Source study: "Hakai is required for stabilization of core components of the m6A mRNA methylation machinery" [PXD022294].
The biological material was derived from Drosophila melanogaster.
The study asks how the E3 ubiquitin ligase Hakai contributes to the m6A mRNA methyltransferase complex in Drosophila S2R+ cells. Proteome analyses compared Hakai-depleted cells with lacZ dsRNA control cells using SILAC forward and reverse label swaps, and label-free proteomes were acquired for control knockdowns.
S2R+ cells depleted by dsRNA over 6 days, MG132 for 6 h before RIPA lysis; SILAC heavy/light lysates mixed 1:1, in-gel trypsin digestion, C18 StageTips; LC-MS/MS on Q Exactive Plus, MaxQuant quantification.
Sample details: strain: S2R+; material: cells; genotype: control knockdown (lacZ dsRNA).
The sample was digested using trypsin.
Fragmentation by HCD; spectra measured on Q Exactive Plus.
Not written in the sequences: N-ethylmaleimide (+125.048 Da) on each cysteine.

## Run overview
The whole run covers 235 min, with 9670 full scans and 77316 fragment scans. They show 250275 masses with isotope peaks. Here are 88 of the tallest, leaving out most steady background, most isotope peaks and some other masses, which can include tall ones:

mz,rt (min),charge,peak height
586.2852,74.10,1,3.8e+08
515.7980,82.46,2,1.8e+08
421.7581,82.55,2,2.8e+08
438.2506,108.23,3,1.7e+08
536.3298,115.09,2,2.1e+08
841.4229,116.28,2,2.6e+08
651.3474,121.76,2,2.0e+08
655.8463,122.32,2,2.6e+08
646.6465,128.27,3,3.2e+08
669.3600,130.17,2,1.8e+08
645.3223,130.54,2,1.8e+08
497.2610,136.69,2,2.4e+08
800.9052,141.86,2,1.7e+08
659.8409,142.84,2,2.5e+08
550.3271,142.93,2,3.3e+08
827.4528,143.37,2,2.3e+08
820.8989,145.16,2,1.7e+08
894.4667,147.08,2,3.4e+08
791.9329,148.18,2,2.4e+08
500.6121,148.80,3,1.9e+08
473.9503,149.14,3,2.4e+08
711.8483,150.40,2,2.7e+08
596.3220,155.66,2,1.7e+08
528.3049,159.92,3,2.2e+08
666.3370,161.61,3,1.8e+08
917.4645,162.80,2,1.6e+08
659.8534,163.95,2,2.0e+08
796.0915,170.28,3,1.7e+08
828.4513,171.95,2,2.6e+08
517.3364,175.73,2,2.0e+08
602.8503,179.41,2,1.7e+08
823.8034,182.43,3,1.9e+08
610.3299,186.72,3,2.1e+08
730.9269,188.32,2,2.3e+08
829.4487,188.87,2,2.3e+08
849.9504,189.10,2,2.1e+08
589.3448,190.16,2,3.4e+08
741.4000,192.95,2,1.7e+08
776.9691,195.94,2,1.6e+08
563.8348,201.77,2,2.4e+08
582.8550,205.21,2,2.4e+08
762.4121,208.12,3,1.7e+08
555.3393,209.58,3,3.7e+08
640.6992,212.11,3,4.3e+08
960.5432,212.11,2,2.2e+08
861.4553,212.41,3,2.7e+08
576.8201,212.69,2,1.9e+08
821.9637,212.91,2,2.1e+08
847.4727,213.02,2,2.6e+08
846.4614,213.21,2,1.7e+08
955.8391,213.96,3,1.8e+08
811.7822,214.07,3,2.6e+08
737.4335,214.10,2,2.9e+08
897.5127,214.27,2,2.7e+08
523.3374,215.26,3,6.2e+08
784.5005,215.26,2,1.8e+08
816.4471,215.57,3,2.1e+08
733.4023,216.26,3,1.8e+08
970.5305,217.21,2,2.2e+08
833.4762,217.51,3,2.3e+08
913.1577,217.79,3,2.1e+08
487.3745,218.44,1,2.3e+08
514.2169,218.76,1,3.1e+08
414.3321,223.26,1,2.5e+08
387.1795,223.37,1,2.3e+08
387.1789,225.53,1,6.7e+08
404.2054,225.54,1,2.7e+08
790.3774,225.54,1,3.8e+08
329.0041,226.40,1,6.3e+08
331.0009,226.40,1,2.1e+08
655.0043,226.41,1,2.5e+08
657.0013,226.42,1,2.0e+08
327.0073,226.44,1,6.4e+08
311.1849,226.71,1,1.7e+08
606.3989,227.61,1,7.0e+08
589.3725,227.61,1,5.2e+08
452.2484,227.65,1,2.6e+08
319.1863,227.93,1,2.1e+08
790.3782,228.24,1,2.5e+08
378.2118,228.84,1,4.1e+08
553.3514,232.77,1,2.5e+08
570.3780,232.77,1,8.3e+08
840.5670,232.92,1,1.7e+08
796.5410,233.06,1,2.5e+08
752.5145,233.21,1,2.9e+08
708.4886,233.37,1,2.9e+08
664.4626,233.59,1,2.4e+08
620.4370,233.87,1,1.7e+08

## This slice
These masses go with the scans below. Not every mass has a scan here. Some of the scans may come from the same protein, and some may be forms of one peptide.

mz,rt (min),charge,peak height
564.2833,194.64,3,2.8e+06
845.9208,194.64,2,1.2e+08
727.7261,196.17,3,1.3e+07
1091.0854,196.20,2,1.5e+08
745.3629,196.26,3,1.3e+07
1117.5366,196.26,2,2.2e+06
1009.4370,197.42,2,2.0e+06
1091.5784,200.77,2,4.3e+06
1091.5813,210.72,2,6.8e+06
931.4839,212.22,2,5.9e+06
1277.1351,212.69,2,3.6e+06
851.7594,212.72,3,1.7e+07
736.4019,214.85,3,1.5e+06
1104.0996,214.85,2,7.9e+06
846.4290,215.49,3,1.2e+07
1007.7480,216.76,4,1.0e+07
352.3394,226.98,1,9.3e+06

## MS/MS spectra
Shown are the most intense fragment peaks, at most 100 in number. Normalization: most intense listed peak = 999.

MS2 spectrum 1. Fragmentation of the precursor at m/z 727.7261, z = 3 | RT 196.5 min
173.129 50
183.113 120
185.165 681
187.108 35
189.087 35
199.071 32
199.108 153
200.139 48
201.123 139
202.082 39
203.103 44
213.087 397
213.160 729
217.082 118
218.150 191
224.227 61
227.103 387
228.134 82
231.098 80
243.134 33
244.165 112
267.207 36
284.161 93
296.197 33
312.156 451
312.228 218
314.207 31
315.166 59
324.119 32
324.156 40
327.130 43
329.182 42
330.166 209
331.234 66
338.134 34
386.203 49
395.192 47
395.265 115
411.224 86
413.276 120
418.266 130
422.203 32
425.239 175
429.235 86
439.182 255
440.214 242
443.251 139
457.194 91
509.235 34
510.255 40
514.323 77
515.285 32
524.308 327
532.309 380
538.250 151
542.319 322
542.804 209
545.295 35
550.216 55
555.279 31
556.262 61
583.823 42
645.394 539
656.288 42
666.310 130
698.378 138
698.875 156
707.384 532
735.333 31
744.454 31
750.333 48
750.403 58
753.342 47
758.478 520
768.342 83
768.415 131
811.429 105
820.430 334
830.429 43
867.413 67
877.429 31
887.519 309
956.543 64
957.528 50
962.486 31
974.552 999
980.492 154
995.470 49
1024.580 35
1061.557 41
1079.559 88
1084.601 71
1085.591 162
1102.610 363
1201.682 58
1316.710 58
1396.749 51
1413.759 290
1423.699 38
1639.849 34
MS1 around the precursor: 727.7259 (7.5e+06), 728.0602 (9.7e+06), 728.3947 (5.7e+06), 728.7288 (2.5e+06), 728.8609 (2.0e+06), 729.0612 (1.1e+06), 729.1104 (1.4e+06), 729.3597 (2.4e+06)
What it could be: {"VIVTEPEPDVQSELLNSLAK": "99%"}
Annotated peaks: 185.165 = a2 | 189.087 = SE-28 internal | 199.071 = SE-18 internal | 199.108 = EP-28 internal | 200.139 = y2-18 | 201.123 = y2-17 | 202.082 = NS internal | 203.103 = TE-28 internal | 213.087 = PD internal | 213.160 = b2 | 217.082 = SE internal | 218.150 = y2 | 227.103 = EP internal | 228.134 = VQ internal | 231.098 = TE internal | 243.134 = EL internal | 312.156 = PDV internal | 312.228 = b3 | 314.207 = y3-17 | 315.166 = VQS internal | 324.156 = PEP internal | 330.166 = VTE internal | 331.234 = y3 | 386.203 = NSLA internal | 395.265 = b4-18 | 413.276 = b4 | 418.266 = y4 | 439.182 = PEPD internal | 440.214 = PDVQ internal | 443.251 = IVTE internal | 457.194 = TEPE internal | 514.323 = a5 | 515.285 = y5-17 | 524.308 = b5-18 | 532.309 = y5 | 538.250 = PEPDV internal | 542.319 = b5 | 542.804 = y10-18^2 | 645.394 = y6 | 656.288 = PDVQSE internal | 666.310 = PEPDVQ internal | 698.378 = y13-18^2 | 698.875 = y13-17^2 | 707.384 = y13^2 | 750.403 = b7-18 | 758.478 = y7 | 768.415 = b7 | 811.429 = y15-18^2 | 820.430 = y15^2 | 887.519 = y8 | 956.543 = y9-18 | 957.528 = y9-17 | 962.486 = b9-18 | 974.552 = y9 | 980.492 = b9 | 1061.557 = b10-18 | 1079.559 = b10 | 1084.601 = y10-18 | 1085.591 = y10-17 | 1102.610 = y10 | 1201.682 = y11 | 1316.710 = y12 | 1413.759 = y13 | 1423.699 = b13 | 1639.849 = y15

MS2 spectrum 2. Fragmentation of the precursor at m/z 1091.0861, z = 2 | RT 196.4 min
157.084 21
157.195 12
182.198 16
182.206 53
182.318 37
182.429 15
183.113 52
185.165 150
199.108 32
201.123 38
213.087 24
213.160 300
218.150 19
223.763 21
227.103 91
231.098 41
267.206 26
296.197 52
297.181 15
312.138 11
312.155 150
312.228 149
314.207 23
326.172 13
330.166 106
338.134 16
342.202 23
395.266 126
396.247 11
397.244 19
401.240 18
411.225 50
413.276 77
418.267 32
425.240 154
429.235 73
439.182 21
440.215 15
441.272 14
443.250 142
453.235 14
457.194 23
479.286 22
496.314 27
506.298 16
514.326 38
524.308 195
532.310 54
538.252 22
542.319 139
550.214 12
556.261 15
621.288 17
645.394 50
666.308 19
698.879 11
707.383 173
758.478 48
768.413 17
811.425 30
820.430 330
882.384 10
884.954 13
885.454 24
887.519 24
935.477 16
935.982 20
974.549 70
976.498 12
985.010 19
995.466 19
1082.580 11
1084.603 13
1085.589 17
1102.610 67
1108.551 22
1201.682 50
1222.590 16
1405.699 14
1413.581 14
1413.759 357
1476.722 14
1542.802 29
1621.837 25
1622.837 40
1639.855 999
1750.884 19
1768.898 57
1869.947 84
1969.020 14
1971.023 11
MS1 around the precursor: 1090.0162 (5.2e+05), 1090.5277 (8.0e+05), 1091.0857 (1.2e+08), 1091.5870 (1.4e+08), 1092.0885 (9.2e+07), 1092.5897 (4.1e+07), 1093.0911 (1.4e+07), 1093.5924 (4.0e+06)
Same neutral mass as scan 1, at another charge and at about the same time. Shared peaks include that scan's y8, y9, y10, y11, y13, y13^2, y15 and y15^2.
What it could be: {"VIVTEPEPDVQSELLNSLAK": "99%"}
Annotated peaks: 185.165 = a2 | 199.108 = EP-28 internal | 201.123 = y2-17 | 213.087 = PD internal | 213.160 = b2 | 218.150 = y2 | 227.103 = EP internal | 231.098 = TE internal | 312.155 = PDV internal | 312.228 = b3 | 314.207 = y3-17 | 330.166 = VTE internal | 395.266 = b4-18 | 401.240 = y4-17 | 413.276 = b4 | 418.267 = y4 | 439.182 = PEPD internal | 440.215 = PDVQ internal | 443.250 = IVTE internal | 457.194 = TEPE internal | 514.326 = a5 | 524.308 = b5-18 | 532.310 = y5 | 538.252 = PEPDV internal | 542.319 = b5 | 645.394 = y6 | 666.308 = PEPDVQ internal | 707.383 = y13^2 | 758.478 = y7 | 768.413 = b7 | 811.425 = y15-18^2 | 820.430 = y15^2 | 884.954 = y16^2 | 885.454 = y16^2 13C | 887.519 = y8 | 935.477 = y17^2 | 935.982 = y17^2 13C | 974.549 = y9 | 976.498 = y18-17^2 | 985.010 = y18^2 | 1082.580 = prec-17^2 | 1084.603 = y10-18 | 1085.589 = y10-17 | 1102.610 = y10 | 1201.682 = y11 | 1413.759 = y13 | 1542.802 = y14 | 1621.837 = y15-18 | 1622.837 = y15-17 | 1639.855 = y15 | 1750.884 = y16-18 | 1768.898 = y16 | 1869.947 = y17 | 1969.020 = y18

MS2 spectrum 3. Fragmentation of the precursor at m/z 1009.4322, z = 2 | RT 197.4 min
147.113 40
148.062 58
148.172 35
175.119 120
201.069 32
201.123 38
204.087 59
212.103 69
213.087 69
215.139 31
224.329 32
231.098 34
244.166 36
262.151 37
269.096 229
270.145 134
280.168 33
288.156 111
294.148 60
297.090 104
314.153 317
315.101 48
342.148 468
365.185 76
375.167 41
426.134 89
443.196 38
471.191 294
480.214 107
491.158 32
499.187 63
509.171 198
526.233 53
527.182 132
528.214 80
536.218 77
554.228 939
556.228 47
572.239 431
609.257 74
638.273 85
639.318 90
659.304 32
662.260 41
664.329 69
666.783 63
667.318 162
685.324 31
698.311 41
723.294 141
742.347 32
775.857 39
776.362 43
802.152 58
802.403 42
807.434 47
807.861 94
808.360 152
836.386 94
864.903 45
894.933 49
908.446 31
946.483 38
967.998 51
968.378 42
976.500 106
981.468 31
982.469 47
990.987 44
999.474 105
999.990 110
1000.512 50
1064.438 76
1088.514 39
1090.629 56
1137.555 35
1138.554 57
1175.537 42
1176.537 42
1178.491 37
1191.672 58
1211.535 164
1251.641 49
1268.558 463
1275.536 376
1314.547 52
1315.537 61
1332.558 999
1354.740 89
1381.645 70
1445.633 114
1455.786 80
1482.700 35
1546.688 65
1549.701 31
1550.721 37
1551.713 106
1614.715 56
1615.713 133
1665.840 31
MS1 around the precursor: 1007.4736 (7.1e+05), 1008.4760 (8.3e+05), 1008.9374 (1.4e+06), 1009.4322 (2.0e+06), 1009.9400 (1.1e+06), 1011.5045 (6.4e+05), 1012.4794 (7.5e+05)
What it could be: {"CIETLGPNCLNEDAM[Oxidation]K via the M+1 peak": "90%"}
Annotated peaks: 147.113 = y1 | 201.069 = a1 | 212.103 = PN internal | 213.087 = ET-18 internal | 215.139 = TL internal | 231.098 = ET internal | 294.148 = y2 | 314.153 = a2 | 342.148 = b2 | 365.185 = y3 | 443.196 = a3 | 471.191 = b3 | 480.214 = y4 | 554.228 = b4-18 | 572.239 = b4 | 609.257 = y5 | 638.273 = y10^2 | 659.304 = y6-64 | 666.783 = y11^2 | 667.318 = b5-18 | 685.324 = b5 | 723.294 = y6 | 742.347 = b6 | 836.386 = y7 | 1064.438 = y8 | 1178.491 = y9 | 1211.535 = y10-64 | 1268.558 = y11-64 | 1275.536 = y10 | 1314.547 = y11-18 | 1315.537 = y11-17 | 1332.558 = y11 | 1381.645 = y12-64 | 1445.633 = y12 | 1482.700 = y13-64 | 1546.688 = y13

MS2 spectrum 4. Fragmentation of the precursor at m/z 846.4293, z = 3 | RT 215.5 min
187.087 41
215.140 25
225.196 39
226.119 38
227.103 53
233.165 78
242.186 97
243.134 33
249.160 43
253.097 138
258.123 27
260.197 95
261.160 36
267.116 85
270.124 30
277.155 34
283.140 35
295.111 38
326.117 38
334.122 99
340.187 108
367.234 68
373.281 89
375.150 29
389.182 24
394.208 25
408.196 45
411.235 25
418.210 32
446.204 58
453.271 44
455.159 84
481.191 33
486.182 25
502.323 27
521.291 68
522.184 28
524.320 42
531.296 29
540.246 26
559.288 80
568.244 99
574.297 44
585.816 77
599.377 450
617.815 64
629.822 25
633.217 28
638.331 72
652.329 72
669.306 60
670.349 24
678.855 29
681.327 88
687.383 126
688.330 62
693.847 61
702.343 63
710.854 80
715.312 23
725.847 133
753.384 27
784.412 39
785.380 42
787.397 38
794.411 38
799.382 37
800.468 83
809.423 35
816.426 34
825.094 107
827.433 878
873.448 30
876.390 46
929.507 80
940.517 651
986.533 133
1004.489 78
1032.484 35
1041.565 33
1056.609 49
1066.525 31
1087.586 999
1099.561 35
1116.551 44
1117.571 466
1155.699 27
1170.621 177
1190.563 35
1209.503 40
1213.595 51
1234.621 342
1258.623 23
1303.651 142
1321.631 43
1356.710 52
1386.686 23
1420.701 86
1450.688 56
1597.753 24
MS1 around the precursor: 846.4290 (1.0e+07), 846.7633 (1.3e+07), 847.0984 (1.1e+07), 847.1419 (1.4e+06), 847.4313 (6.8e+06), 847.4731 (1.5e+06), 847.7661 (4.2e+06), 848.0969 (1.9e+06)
What it could be: {"IKGPQYLEGMWM[Oxidation]FICPELLK": "99%"}
Annotated peaks: 215.140 = LE-28 internal | 226.119 = PQ internal | 227.103 = PE internal | 233.165 = FI-28 internal | 242.186 = b2 | 243.134 = LE internal | 249.160 = YL-28 internal | 260.197 = y2 | 261.160 = FI internal | 267.116 = M[Oxidation]F-28 internal | 277.155 = YL internal | 283.140 = GPQ internal | 295.111 = M[Oxidation]F internal | 326.117 = CP internal | 334.122 = WM[Oxidation] internal | 340.187 = PEL internal | 373.281 = y3 | 375.150 = GMW internal | 389.182 = PQY internal | 408.196 = M[Oxidation]FI internal | 411.235 = KGPQ internal | 446.204 = GPQY internal | 453.271 = PELL internal | 455.159 = CPE internal | 481.191 = WM[Oxidation]F internal | 502.323 = y4 | 522.184 = GMWM[Oxidation] internal | 524.320 = b5 | 559.288 = b10^2 | 568.244 = ICPE internal | 585.816 = y9-64^2 | 599.377 = y5 | 617.815 = y9^2 | 652.329 = b11^2 | 678.855 = y10-64^2 | 687.383 = b6 | 688.330 = PQYLEG internal | 702.343 = y10-17^2 | 710.854 = y10^2 | 725.847 = b12^2 | 799.382 = b13^2 | 800.468 = b7 | 809.423 = y6-18 | 825.094 = prec-64^3 | 827.433 = y6 | 929.507 = b8 | 940.517 = y7 | 986.533 = b9 | 1087.586 = y8 | 1099.561 = b10-18 | 1117.571 = b10 | 1170.621 = y9-64 | 1234.621 = y9 | 1303.651 = b11 | 1356.710 = y10-64 | 1386.686 = b12-64 | 1420.701 = y10 | 1450.688 = b12 | 1597.753 = b13

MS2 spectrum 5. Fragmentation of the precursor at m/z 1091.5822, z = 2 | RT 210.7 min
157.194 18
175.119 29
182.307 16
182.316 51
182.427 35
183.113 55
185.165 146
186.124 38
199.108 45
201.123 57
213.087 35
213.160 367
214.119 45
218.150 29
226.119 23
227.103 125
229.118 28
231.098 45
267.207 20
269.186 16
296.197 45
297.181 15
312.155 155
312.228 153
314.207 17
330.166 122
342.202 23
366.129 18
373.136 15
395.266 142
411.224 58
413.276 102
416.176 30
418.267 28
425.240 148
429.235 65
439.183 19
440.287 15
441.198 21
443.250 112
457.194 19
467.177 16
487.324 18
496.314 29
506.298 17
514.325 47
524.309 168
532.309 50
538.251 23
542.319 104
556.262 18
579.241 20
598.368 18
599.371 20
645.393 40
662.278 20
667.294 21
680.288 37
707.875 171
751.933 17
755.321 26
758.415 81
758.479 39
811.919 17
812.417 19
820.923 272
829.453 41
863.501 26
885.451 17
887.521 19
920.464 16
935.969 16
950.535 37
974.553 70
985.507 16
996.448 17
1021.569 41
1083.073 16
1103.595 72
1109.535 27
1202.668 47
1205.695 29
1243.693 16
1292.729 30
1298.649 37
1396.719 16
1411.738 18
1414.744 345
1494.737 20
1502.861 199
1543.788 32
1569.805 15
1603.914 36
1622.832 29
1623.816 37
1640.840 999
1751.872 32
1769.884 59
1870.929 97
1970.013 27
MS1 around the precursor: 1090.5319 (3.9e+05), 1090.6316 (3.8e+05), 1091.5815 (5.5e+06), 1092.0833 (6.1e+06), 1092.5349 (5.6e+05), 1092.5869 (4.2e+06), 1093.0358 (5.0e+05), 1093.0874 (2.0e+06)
Against scan 2, the neutral mass is about 0.99 Da heavier. Shared peaks include that scan's b5, y2, y4, y5, y6, y7, y8 and y9. Moved by the same mass, divided by the ion's charge: that scan's y10 to 1103.595, y11 to 1202.668, y13 to 1414.744, y13^2 to 707.875, y14 to 1543.788.
What it could be: {"VIVTEPEPDVQ[Deamidated]SELLNSLAK": "99%"}
Annotated peaks: 185.165 = a2 | 199.108 = EP-28 internal | 201.123 = y2-17 | 213.087 = PD internal | 213.160 = b2 | 218.150 = y2 | 227.103 = EP internal | 229.118 = VQ[Deamidated] internal | 231.098 = TE internal | 312.155 = PDV internal | 312.228 = b3 | 314.207 = y3-17 | 330.166 = VTE internal | 395.266 = b4-18 | 413.276 = b4 | 418.267 = y4 | 439.183 = PEPD internal | 441.198 = EPDV internal | 443.250 = IVTE internal | 457.194 = TEPE internal | 514.325 = a5 | 524.309 = b5-18 | 532.309 = y5 | 538.251 = PEPDV internal | 542.319 = b5 | 645.393 = y6 | 667.294 = PEPDVQ[Deamidated] internal | 707.875 = y13^2 | 758.479 = y7 | 811.919 = y15-18^2 | 812.417 = y15-17^2 | 820.923 = y15^2 | 885.451 = y16^2 | 887.521 = y8 | 935.969 = y17^2 | 974.553 = y9 | 985.507 = y18^2 | 1083.073 = prec-17^2 | 1103.595 = y10 | 1202.668 = y11 | 1414.744 = y13 | 1543.788 = y14 | 1622.832 = y15-18 | 1623.816 = y15-17 | 1640.840 = y15 | 1751.872 = y16-18 | 1769.884 = y16 | 1870.929 = y17 | 1970.013 = y18

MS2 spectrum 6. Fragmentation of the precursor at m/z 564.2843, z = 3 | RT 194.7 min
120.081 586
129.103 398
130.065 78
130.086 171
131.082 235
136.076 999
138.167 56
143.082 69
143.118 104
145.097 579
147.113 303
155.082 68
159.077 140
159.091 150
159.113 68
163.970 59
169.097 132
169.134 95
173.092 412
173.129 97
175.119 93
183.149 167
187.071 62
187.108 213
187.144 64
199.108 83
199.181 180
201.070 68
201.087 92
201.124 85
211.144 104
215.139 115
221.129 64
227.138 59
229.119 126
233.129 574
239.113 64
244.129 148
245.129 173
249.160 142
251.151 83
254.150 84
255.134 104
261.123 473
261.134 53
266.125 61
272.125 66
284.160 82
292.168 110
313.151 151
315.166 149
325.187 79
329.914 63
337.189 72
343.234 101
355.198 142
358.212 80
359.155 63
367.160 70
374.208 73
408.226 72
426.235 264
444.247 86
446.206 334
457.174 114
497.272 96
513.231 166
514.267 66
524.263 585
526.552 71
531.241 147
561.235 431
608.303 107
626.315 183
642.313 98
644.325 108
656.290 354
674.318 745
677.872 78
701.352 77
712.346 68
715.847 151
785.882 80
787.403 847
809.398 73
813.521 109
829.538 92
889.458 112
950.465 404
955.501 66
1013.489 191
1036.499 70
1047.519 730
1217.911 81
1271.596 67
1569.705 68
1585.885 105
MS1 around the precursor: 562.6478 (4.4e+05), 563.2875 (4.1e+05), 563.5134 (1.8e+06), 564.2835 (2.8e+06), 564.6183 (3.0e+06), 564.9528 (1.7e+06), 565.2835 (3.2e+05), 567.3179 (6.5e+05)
What it could be: {"TAAAESLPYLLDCAK": "99%"}
Annotated peaks: 129.103 = y1-18 | 130.086 = y1-17 | 136.076 = Imm-Y | 143.082 = AA internal | 145.097 = a2 | 147.113 = y1 | 155.082 = b2-18 | 173.092 = b2 | 183.149 = LP-28 internal | 201.087 = AE internal | 201.124 = y2-17 | 211.144 = LP internal | 229.119 = LD internal | 233.129 = PY-28 internal | 244.129 = b3 | 261.123 = PY internal | 272.125 = AAE internal | 315.166 = b4 | 359.155 = AAES internal | 374.208 = LPY internal | 446.206 = y3 | 457.174 = LDC internal | 513.231 = b6-18 | 524.263 = y8^2 | 531.241 = b6 | 561.235 = y4 | 626.315 = b7-18 | 644.325 = b7 | 674.318 = y5 | 715.847 = y12-17^2 | 787.403 = y6 | 950.465 = y7 | 1047.519 = y8

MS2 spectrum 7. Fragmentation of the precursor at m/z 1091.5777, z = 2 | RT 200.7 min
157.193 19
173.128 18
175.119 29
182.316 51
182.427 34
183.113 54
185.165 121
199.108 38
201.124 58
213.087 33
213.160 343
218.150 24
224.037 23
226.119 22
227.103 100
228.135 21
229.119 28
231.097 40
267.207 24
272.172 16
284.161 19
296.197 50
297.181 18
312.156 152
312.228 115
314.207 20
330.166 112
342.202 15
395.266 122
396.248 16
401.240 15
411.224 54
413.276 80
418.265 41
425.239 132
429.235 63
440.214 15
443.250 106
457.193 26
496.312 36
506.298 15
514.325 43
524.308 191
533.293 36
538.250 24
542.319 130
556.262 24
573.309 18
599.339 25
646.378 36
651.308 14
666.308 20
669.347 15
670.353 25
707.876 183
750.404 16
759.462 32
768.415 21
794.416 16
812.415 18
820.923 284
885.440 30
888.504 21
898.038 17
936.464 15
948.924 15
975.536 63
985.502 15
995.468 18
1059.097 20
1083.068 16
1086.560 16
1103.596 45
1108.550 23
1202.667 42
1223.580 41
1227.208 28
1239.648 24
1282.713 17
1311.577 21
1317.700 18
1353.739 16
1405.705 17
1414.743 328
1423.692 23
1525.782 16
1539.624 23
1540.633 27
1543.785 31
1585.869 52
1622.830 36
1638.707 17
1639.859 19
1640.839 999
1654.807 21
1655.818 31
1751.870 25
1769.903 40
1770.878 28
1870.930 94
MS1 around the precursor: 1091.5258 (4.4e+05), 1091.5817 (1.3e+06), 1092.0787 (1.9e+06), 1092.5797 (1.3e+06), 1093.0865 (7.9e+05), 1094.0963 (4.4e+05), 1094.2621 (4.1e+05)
Same precursor as scan 5, but 10 min earlier. A modification may sit on another residue here, which would move the fragments between the two sites. The peaks in common include scan 5's y13, y13^2, y14, y15, y15^2, y16^2, y17 and y18^2.
What it could be: {"VIVTEPEPDVQSELLN[Deamidated]SLAK": "99%"}
Annotated peaks: 185.165 = a2 | 199.108 = EP-28 internal | 201.124 = y2-17 | 213.087 = PD internal | 213.160 = b2 | 218.150 = y2 | 227.103 = EP internal | 228.135 = VQ internal | 229.119 = LN[Deamidated] internal | 231.097 = TE internal | 312.156 = PDV internal | 312.228 = b3 | 314.207 = y3-17 | 330.166 = VTE internal | 342.202 = LLN[Deamidated] internal | 395.266 = b4-18 | 401.240 = y4-17 | 413.276 = b4 | 418.265 = y4 | 429.235 = LLN[Deamidated]S internal | 440.214 = PDVQ internal | 443.250 = IVTE internal | 457.193 = TEPE internal | 514.325 = a5 | 524.308 = b5-18 | 533.293 = y5 | 538.250 = PEPDV internal | 542.319 = b5 | 646.378 = y6 | 666.308 = PEPDVQ internal | 707.876 = y13^2 | 750.404 = b7-18 | 759.462 = y7 | 768.415 = b7 | 812.415 = y15-17^2 | 820.923 = y15^2 | 885.440 = y16^2 | 888.504 = y8 | 975.536 = y9 | 985.502 = y18^2 | 1083.068 = prec-17^2 | 1086.560 = y10-17 | 1103.596 = y10 | 1202.667 = y11 | 1317.700 = y12 | 1414.743 = y13 | 1423.692 = b13 | 1525.782 = y14-18 | 1543.785 = y14 | 1622.830 = y15-18 | 1640.839 = y15 | 1751.870 = y16-18 | 1870.930 = y17

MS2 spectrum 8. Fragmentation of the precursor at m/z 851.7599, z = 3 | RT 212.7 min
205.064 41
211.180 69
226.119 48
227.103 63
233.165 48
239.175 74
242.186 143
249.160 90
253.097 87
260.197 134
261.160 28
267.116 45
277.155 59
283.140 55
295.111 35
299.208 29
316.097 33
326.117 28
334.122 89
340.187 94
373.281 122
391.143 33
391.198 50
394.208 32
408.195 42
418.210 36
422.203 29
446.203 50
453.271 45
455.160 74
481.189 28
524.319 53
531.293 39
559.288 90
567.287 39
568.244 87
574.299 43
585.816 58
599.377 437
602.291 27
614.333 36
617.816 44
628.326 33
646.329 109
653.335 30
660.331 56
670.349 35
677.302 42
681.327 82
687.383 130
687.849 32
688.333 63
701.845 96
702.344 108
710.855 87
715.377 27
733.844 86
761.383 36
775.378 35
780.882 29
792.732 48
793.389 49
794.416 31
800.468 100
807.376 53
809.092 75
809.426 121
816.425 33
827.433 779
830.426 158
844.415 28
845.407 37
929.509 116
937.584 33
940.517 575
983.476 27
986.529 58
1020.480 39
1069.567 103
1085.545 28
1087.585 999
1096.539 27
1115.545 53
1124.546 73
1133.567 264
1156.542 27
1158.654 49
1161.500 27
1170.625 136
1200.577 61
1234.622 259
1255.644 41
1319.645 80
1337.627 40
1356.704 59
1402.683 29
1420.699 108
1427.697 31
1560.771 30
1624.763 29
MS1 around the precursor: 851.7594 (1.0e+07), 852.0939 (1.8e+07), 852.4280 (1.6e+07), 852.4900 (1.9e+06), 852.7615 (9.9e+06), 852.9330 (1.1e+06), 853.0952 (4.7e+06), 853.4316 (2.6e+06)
Relative to scan 4, this peptide measures about 15.99 Da heavier. Shared peaks include scan 4's y5, y6, y7, y8, y9, y9^2, y10 and y10^2. Shifted by that mass, divided by the ion's charge: scan 4's b10 to 1133.567, b10^2 to 567.287, b11 to 1319.645, b11^2 to 660.331, b12^2 to 733.844.
What it could be: {"IKGPQYLEGM[Oxidation]WM[Oxidation]FICPELLK": "99%"}
Annotated peaks: 205.064 = GM[Oxidation] internal | 226.119 = PQ internal | 227.103 = PE internal | 233.165 = FI-28 internal | 242.186 = b2 | 260.197 = y2 | 261.160 = FI internal | 267.116 = M[Oxidation]F-28 internal | 283.140 = GPQ internal | 295.111 = M[Oxidation]F internal | 299.208 = b3 | 326.117 = CP internal | 334.122 = M[Oxidation]W internal | 340.187 = PEL internal | 373.281 = y3 | 391.143 = GM[Oxidation]W internal | 408.195 = M[Oxidation]FI internal | 446.203 = GPQY internal | 453.271 = PELL internal | 455.160 = CPE internal | 481.189 = WM[Oxidation]F internal | 524.319 = b5 | 567.287 = b10^2 | 568.244 = ICPE internal | 585.816 = y9-64^2 | 599.377 = y5 | 617.816 = y9^2 | 660.331 = b11^2 | 687.383 = b6 | 688.333 = PQYLEG internal | 701.845 = y10-18^2 | 702.344 = y10-17^2 | 710.855 = y10^2 | 733.844 = b12^2 | 800.468 = b7 | 807.376 = b13^2 | 809.426 = y6-18 | 827.433 = y6 | 830.426 = prec-64^3 | 929.509 = b8 | 940.517 = y7 | 986.529 = b9 | 1069.567 = y8-18 | 1087.585 = y8 | 1124.546 = y18-64^2 | 1133.567 = b10 | 1156.542 = y18^2 | 1170.625 = y9-64 | 1234.622 = y9 | 1255.644 = b11-64 | 1319.645 = b11 | 1356.704 = y10-64 | 1402.683 = y10-18 | 1420.699 = y10 | 1624.763 = y12
Probable co-eluting peptide: LYNLDVFEYVVDSK, charge 2, m/z 852.43; its peaks: 277.155 = b2 | 391.198 = b3 | 1085.545 = y9 | 1200.577 = y10 | 1427.697 = y12

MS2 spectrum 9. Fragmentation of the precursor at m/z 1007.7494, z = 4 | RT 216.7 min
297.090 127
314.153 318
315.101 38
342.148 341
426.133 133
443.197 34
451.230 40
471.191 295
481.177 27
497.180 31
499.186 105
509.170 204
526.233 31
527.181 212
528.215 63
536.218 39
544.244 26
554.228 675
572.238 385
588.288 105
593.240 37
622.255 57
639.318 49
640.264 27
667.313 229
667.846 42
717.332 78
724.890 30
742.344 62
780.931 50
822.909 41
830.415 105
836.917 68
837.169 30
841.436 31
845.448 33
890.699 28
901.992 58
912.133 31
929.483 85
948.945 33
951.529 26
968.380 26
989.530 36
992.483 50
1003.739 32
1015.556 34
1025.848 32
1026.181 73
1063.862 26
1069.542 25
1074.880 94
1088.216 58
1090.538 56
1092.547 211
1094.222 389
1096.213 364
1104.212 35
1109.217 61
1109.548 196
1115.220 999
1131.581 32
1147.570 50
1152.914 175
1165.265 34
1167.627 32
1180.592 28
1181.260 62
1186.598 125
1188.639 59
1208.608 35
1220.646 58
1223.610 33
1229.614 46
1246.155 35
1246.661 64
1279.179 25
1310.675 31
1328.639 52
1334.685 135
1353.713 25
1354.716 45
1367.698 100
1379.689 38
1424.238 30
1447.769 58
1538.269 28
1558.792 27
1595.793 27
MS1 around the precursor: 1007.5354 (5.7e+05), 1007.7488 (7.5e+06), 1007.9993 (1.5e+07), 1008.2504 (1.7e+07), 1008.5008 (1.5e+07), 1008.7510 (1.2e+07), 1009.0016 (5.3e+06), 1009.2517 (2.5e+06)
What it could be: {"CIETLGPNCLNEDAM[Oxidation]KQVLEIINKYVLEHFER": "99%"}
Annotated peaks: 314.153 = a2 | 342.148 = b2 | 443.197 = a3 | 451.230 = y3 | 471.191 = b3 | 497.180 = GPNC internal | 544.244 = a4 | 554.228 = b4-18 | 572.238 = b4 | 588.288 = y4 | 667.313 = b5-18 | 667.846 = y10^2 | 717.332 = y5 | 742.344 = b6 | 780.931 = y12^2 | 830.415 = y6 | 845.448 = y13^2 | 901.992 = y14^2 | 912.133 = y22^3 | 929.483 = y7 | 951.529 = y15^2 | 1015.556 = y16^2 | 1025.848 = y24^3 | 1026.181 = y24^3 13C | 1063.862 = y25^3 | 1092.547 = y8 | 1096.213 = y26^3 | 1115.220 = y27^3 | 1147.570 = b28^3 | 1152.914 = y28^3 | 1186.598 = y29^3 | 1188.639 = y19^2 | 1220.646 = y9 | 1229.614 = y30^3 | 1246.155 = y20^2 | 1246.661 = y20^2 13C | 1310.675 = y21^2 | 1334.685 = y10 | 1367.698 = y22^2 | 1424.238 = y23^2 | 1447.769 = y11 | 1538.269 = y24^2

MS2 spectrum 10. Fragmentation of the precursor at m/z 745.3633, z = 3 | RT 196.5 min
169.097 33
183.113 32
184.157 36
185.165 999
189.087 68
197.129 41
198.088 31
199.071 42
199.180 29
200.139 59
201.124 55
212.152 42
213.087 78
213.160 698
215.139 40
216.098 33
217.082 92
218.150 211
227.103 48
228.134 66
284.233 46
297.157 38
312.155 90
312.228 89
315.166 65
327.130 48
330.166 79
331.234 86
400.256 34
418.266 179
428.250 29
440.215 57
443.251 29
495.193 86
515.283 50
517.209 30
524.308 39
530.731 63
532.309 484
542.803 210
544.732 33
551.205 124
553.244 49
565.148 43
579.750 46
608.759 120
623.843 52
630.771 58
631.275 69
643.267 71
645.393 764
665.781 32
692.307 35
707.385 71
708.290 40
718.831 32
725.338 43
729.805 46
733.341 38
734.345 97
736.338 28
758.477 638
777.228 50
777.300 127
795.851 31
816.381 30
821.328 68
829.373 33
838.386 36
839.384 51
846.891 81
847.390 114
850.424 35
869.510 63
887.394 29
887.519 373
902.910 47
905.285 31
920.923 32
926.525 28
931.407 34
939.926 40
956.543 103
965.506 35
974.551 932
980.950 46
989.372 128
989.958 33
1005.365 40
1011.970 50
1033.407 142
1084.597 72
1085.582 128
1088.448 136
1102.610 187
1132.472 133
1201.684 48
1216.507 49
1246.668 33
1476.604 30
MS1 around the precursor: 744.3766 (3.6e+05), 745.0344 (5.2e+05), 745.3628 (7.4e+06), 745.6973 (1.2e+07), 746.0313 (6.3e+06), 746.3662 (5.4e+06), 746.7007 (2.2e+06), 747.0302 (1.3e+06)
Relative to scan 2, the neutral mass is about 52.91 Da heavier. Shared peaks include that scan's y5, y6, y7, y8, y9, y10, y11 and y13^2. Moved by the same mass, divided by the ion's charge: that scan's b7 to 821.328, y15^2 to 846.891.
What it could be: {"VIVTEPEPDVQSELLNSLAK, carrying an iron(III) ion in place of three protons (+52.911 Da) at an undetermined site": "90%"}
Annotated peaks: 185.165 = a2 | 189.087 = SE-28 internal | 198.088 = QS-18 internal | 199.071 = SE-18 internal | 200.139 = y2-18 | 201.124 = y2-17 | 213.087 = PD internal | 213.160 = b2 | 216.098 = QS internal | 217.082 = SE internal | 218.150 = y2 | 227.103 = EP internal | 228.134 = VQ internal | 284.233 = a3 | 297.157 = VQS-18 internal | 312.155 = PDV internal | 312.228 = b3 | 315.166 = VQS internal | 330.166 = VTE internal | 331.234 = y3 | 400.256 = y4-18 | 418.266 = y4 | 428.250 = LLNS internal | 440.215 = PDVQ internal | 443.251 = IVTE internal | 515.283 = y5-17 | 524.308 = b5-18 | 532.309 = y5 | 542.803 = y10-18^2 | 645.393 = y6 | 707.385 = y13^2 | 758.477 = y7 | 821.328 = b7 | 846.891 = y15^2 | 847.390 = y15^2 13C | 869.510 = y8-18 | 887.519 = y8 | 956.543 = y9-18 | 974.551 = y9 | 1033.407 = b9 | 1084.597 = y10-18 | 1085.582 = y10-17 | 1102.610 = y10 | 1132.472 = b10 | 1201.684 = y11 | 1476.604 = b13

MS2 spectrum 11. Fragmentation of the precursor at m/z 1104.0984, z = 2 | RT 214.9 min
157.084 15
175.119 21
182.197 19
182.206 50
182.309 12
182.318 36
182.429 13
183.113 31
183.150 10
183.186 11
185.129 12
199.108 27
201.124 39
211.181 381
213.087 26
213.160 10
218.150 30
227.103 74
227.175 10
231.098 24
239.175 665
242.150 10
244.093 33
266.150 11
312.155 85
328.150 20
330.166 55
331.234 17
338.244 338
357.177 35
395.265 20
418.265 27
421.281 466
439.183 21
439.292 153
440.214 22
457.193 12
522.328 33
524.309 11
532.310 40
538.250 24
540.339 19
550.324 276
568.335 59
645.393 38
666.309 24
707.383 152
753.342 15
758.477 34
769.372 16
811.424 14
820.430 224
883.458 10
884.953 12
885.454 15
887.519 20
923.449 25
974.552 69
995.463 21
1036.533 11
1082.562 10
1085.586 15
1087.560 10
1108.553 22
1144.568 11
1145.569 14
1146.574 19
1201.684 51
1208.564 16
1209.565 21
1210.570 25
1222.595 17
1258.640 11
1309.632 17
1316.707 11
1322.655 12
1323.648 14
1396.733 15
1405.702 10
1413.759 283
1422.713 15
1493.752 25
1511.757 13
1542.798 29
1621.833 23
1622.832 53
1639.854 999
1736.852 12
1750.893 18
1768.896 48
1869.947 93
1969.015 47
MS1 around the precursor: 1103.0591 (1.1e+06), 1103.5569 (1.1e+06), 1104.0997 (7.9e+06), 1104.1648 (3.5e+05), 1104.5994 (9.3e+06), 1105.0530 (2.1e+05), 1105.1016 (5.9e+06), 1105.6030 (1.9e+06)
Relative to scan 2, this peptide measures about 26.02 Da heavier. Recurring here: that scan's y13^2, y14, y15, y15^2, y16, y16^2, y17 and y18. Shifted by that mass: that scan's b3 to 338.244, b4 to 439.292, b5 to 568.335.
What it could be: {"[Delta:H(2)C(2)]-VIVTEPEPDVQSELLNSLAK": "85%"}
Annotated peaks: 185.129 = LA internal | 199.108 = EP-28 internal | 201.124 = y2-17 | 211.181 = a2 | 213.087 = PD internal | 213.160 = IV internal | 218.150 = y2 | 227.103 = EP internal | 227.175 = LL internal | 231.098 = TE internal | 239.175 = b2 | 312.155 = PDV internal | 328.150 = TEP internal | 330.166 = VTE internal | 331.234 = y3 | 338.244 = b3 | 418.265 = y4 | 421.281 = b4-18 | 439.183 = PEPD internal | 439.292 = b4 | 440.214 = PDVQ internal | 457.193 = TEPE internal | 532.310 = y5 | 538.250 = PEPDV internal | 540.339 = a5 | 550.324 = b5-18 | 568.335 = b5 | 645.393 = y6 | 666.309 = PEPDVQ internal | 707.383 = y13^2 | 758.477 = y7 | 811.424 = y15-18^2 | 820.430 = y15^2 | 884.953 = y16^2 | 885.454 = y16^2 13C | 887.519 = y8 | 974.552 = y9 | 1085.586 = y10-17 | 1087.560 = b10-18 | 1201.684 = y11 | 1316.707 = y12 | 1396.733 = y13-17 | 1413.759 = y13 | 1542.798 = y14 | 1621.833 = y15-18 | 1622.832 = y15-17 | 1639.854 = y15 | 1750.893 = y16-18 | 1768.896 = y16 | 1869.947 = y17 | 1969.015 = y18

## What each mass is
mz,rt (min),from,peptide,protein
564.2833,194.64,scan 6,TAAAESLPYLLDCAK,Karybeta3
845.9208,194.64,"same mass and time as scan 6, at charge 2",TAAAESLPYLLDCAK,Karybeta3
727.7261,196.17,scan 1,VIVTEPEPDVQSELLNSLAK,Karybeta3
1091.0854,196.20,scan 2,VIVTEPEPDVQSELLNSLAK,Karybeta3
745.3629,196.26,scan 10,"VIVTEPEPDVQSELLNSLAK, carrying an iron(III) ion in place of three protons (+52.911 Da) at an undetermined site",Karybeta3
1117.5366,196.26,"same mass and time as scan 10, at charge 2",VIVTEPEPDVQSELLNSLAK with an iron(III) ion in place of three protons (+52.911 Da); the site is not settled,Karybeta3
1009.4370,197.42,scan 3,CIETLGPNCLNEDAM[Oxidation]K via the M+1 peak,Karybeta3
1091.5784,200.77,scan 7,VIVTEPEPDVQSELLN[Deamidated]SLAK,Karybeta3
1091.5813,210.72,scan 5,VIVTEPEPDVQ[Deamidated]SELLNSLAK,Karybeta3
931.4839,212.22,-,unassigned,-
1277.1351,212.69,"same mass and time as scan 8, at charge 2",IKGPQYLEGM[Oxidation]WM[Oxidation]FICPELLK,Karybeta3
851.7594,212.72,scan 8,IKGPQYLEGM[Oxidation]WM[Oxidation]FICPELLK,Karybeta3
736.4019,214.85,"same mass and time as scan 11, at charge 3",[Delta:H(2)C(2)]-VIVTEPEPDVQSELLNSLAK,Karybeta3
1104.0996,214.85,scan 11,[Delta:H(2)C(2)]-VIVTEPEPDVQSELLNSLAK,Karybeta3
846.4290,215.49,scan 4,IKGPQYLEGMWM[Oxidation]FICPELLK,Karybeta3
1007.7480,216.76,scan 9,CIETLGPNCLNEDAM[Oxidation]KQVLEIINKYVLEHFER,Karybeta3
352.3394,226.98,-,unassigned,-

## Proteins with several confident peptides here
- Scans 1, 2, 3, 4, 5, 6, 7, 8, 9, 10 and 11: 5 peptides of FI07923p (Karybeta3, Q9VN44). These scans cover residues 722-808 of its 1105 residues.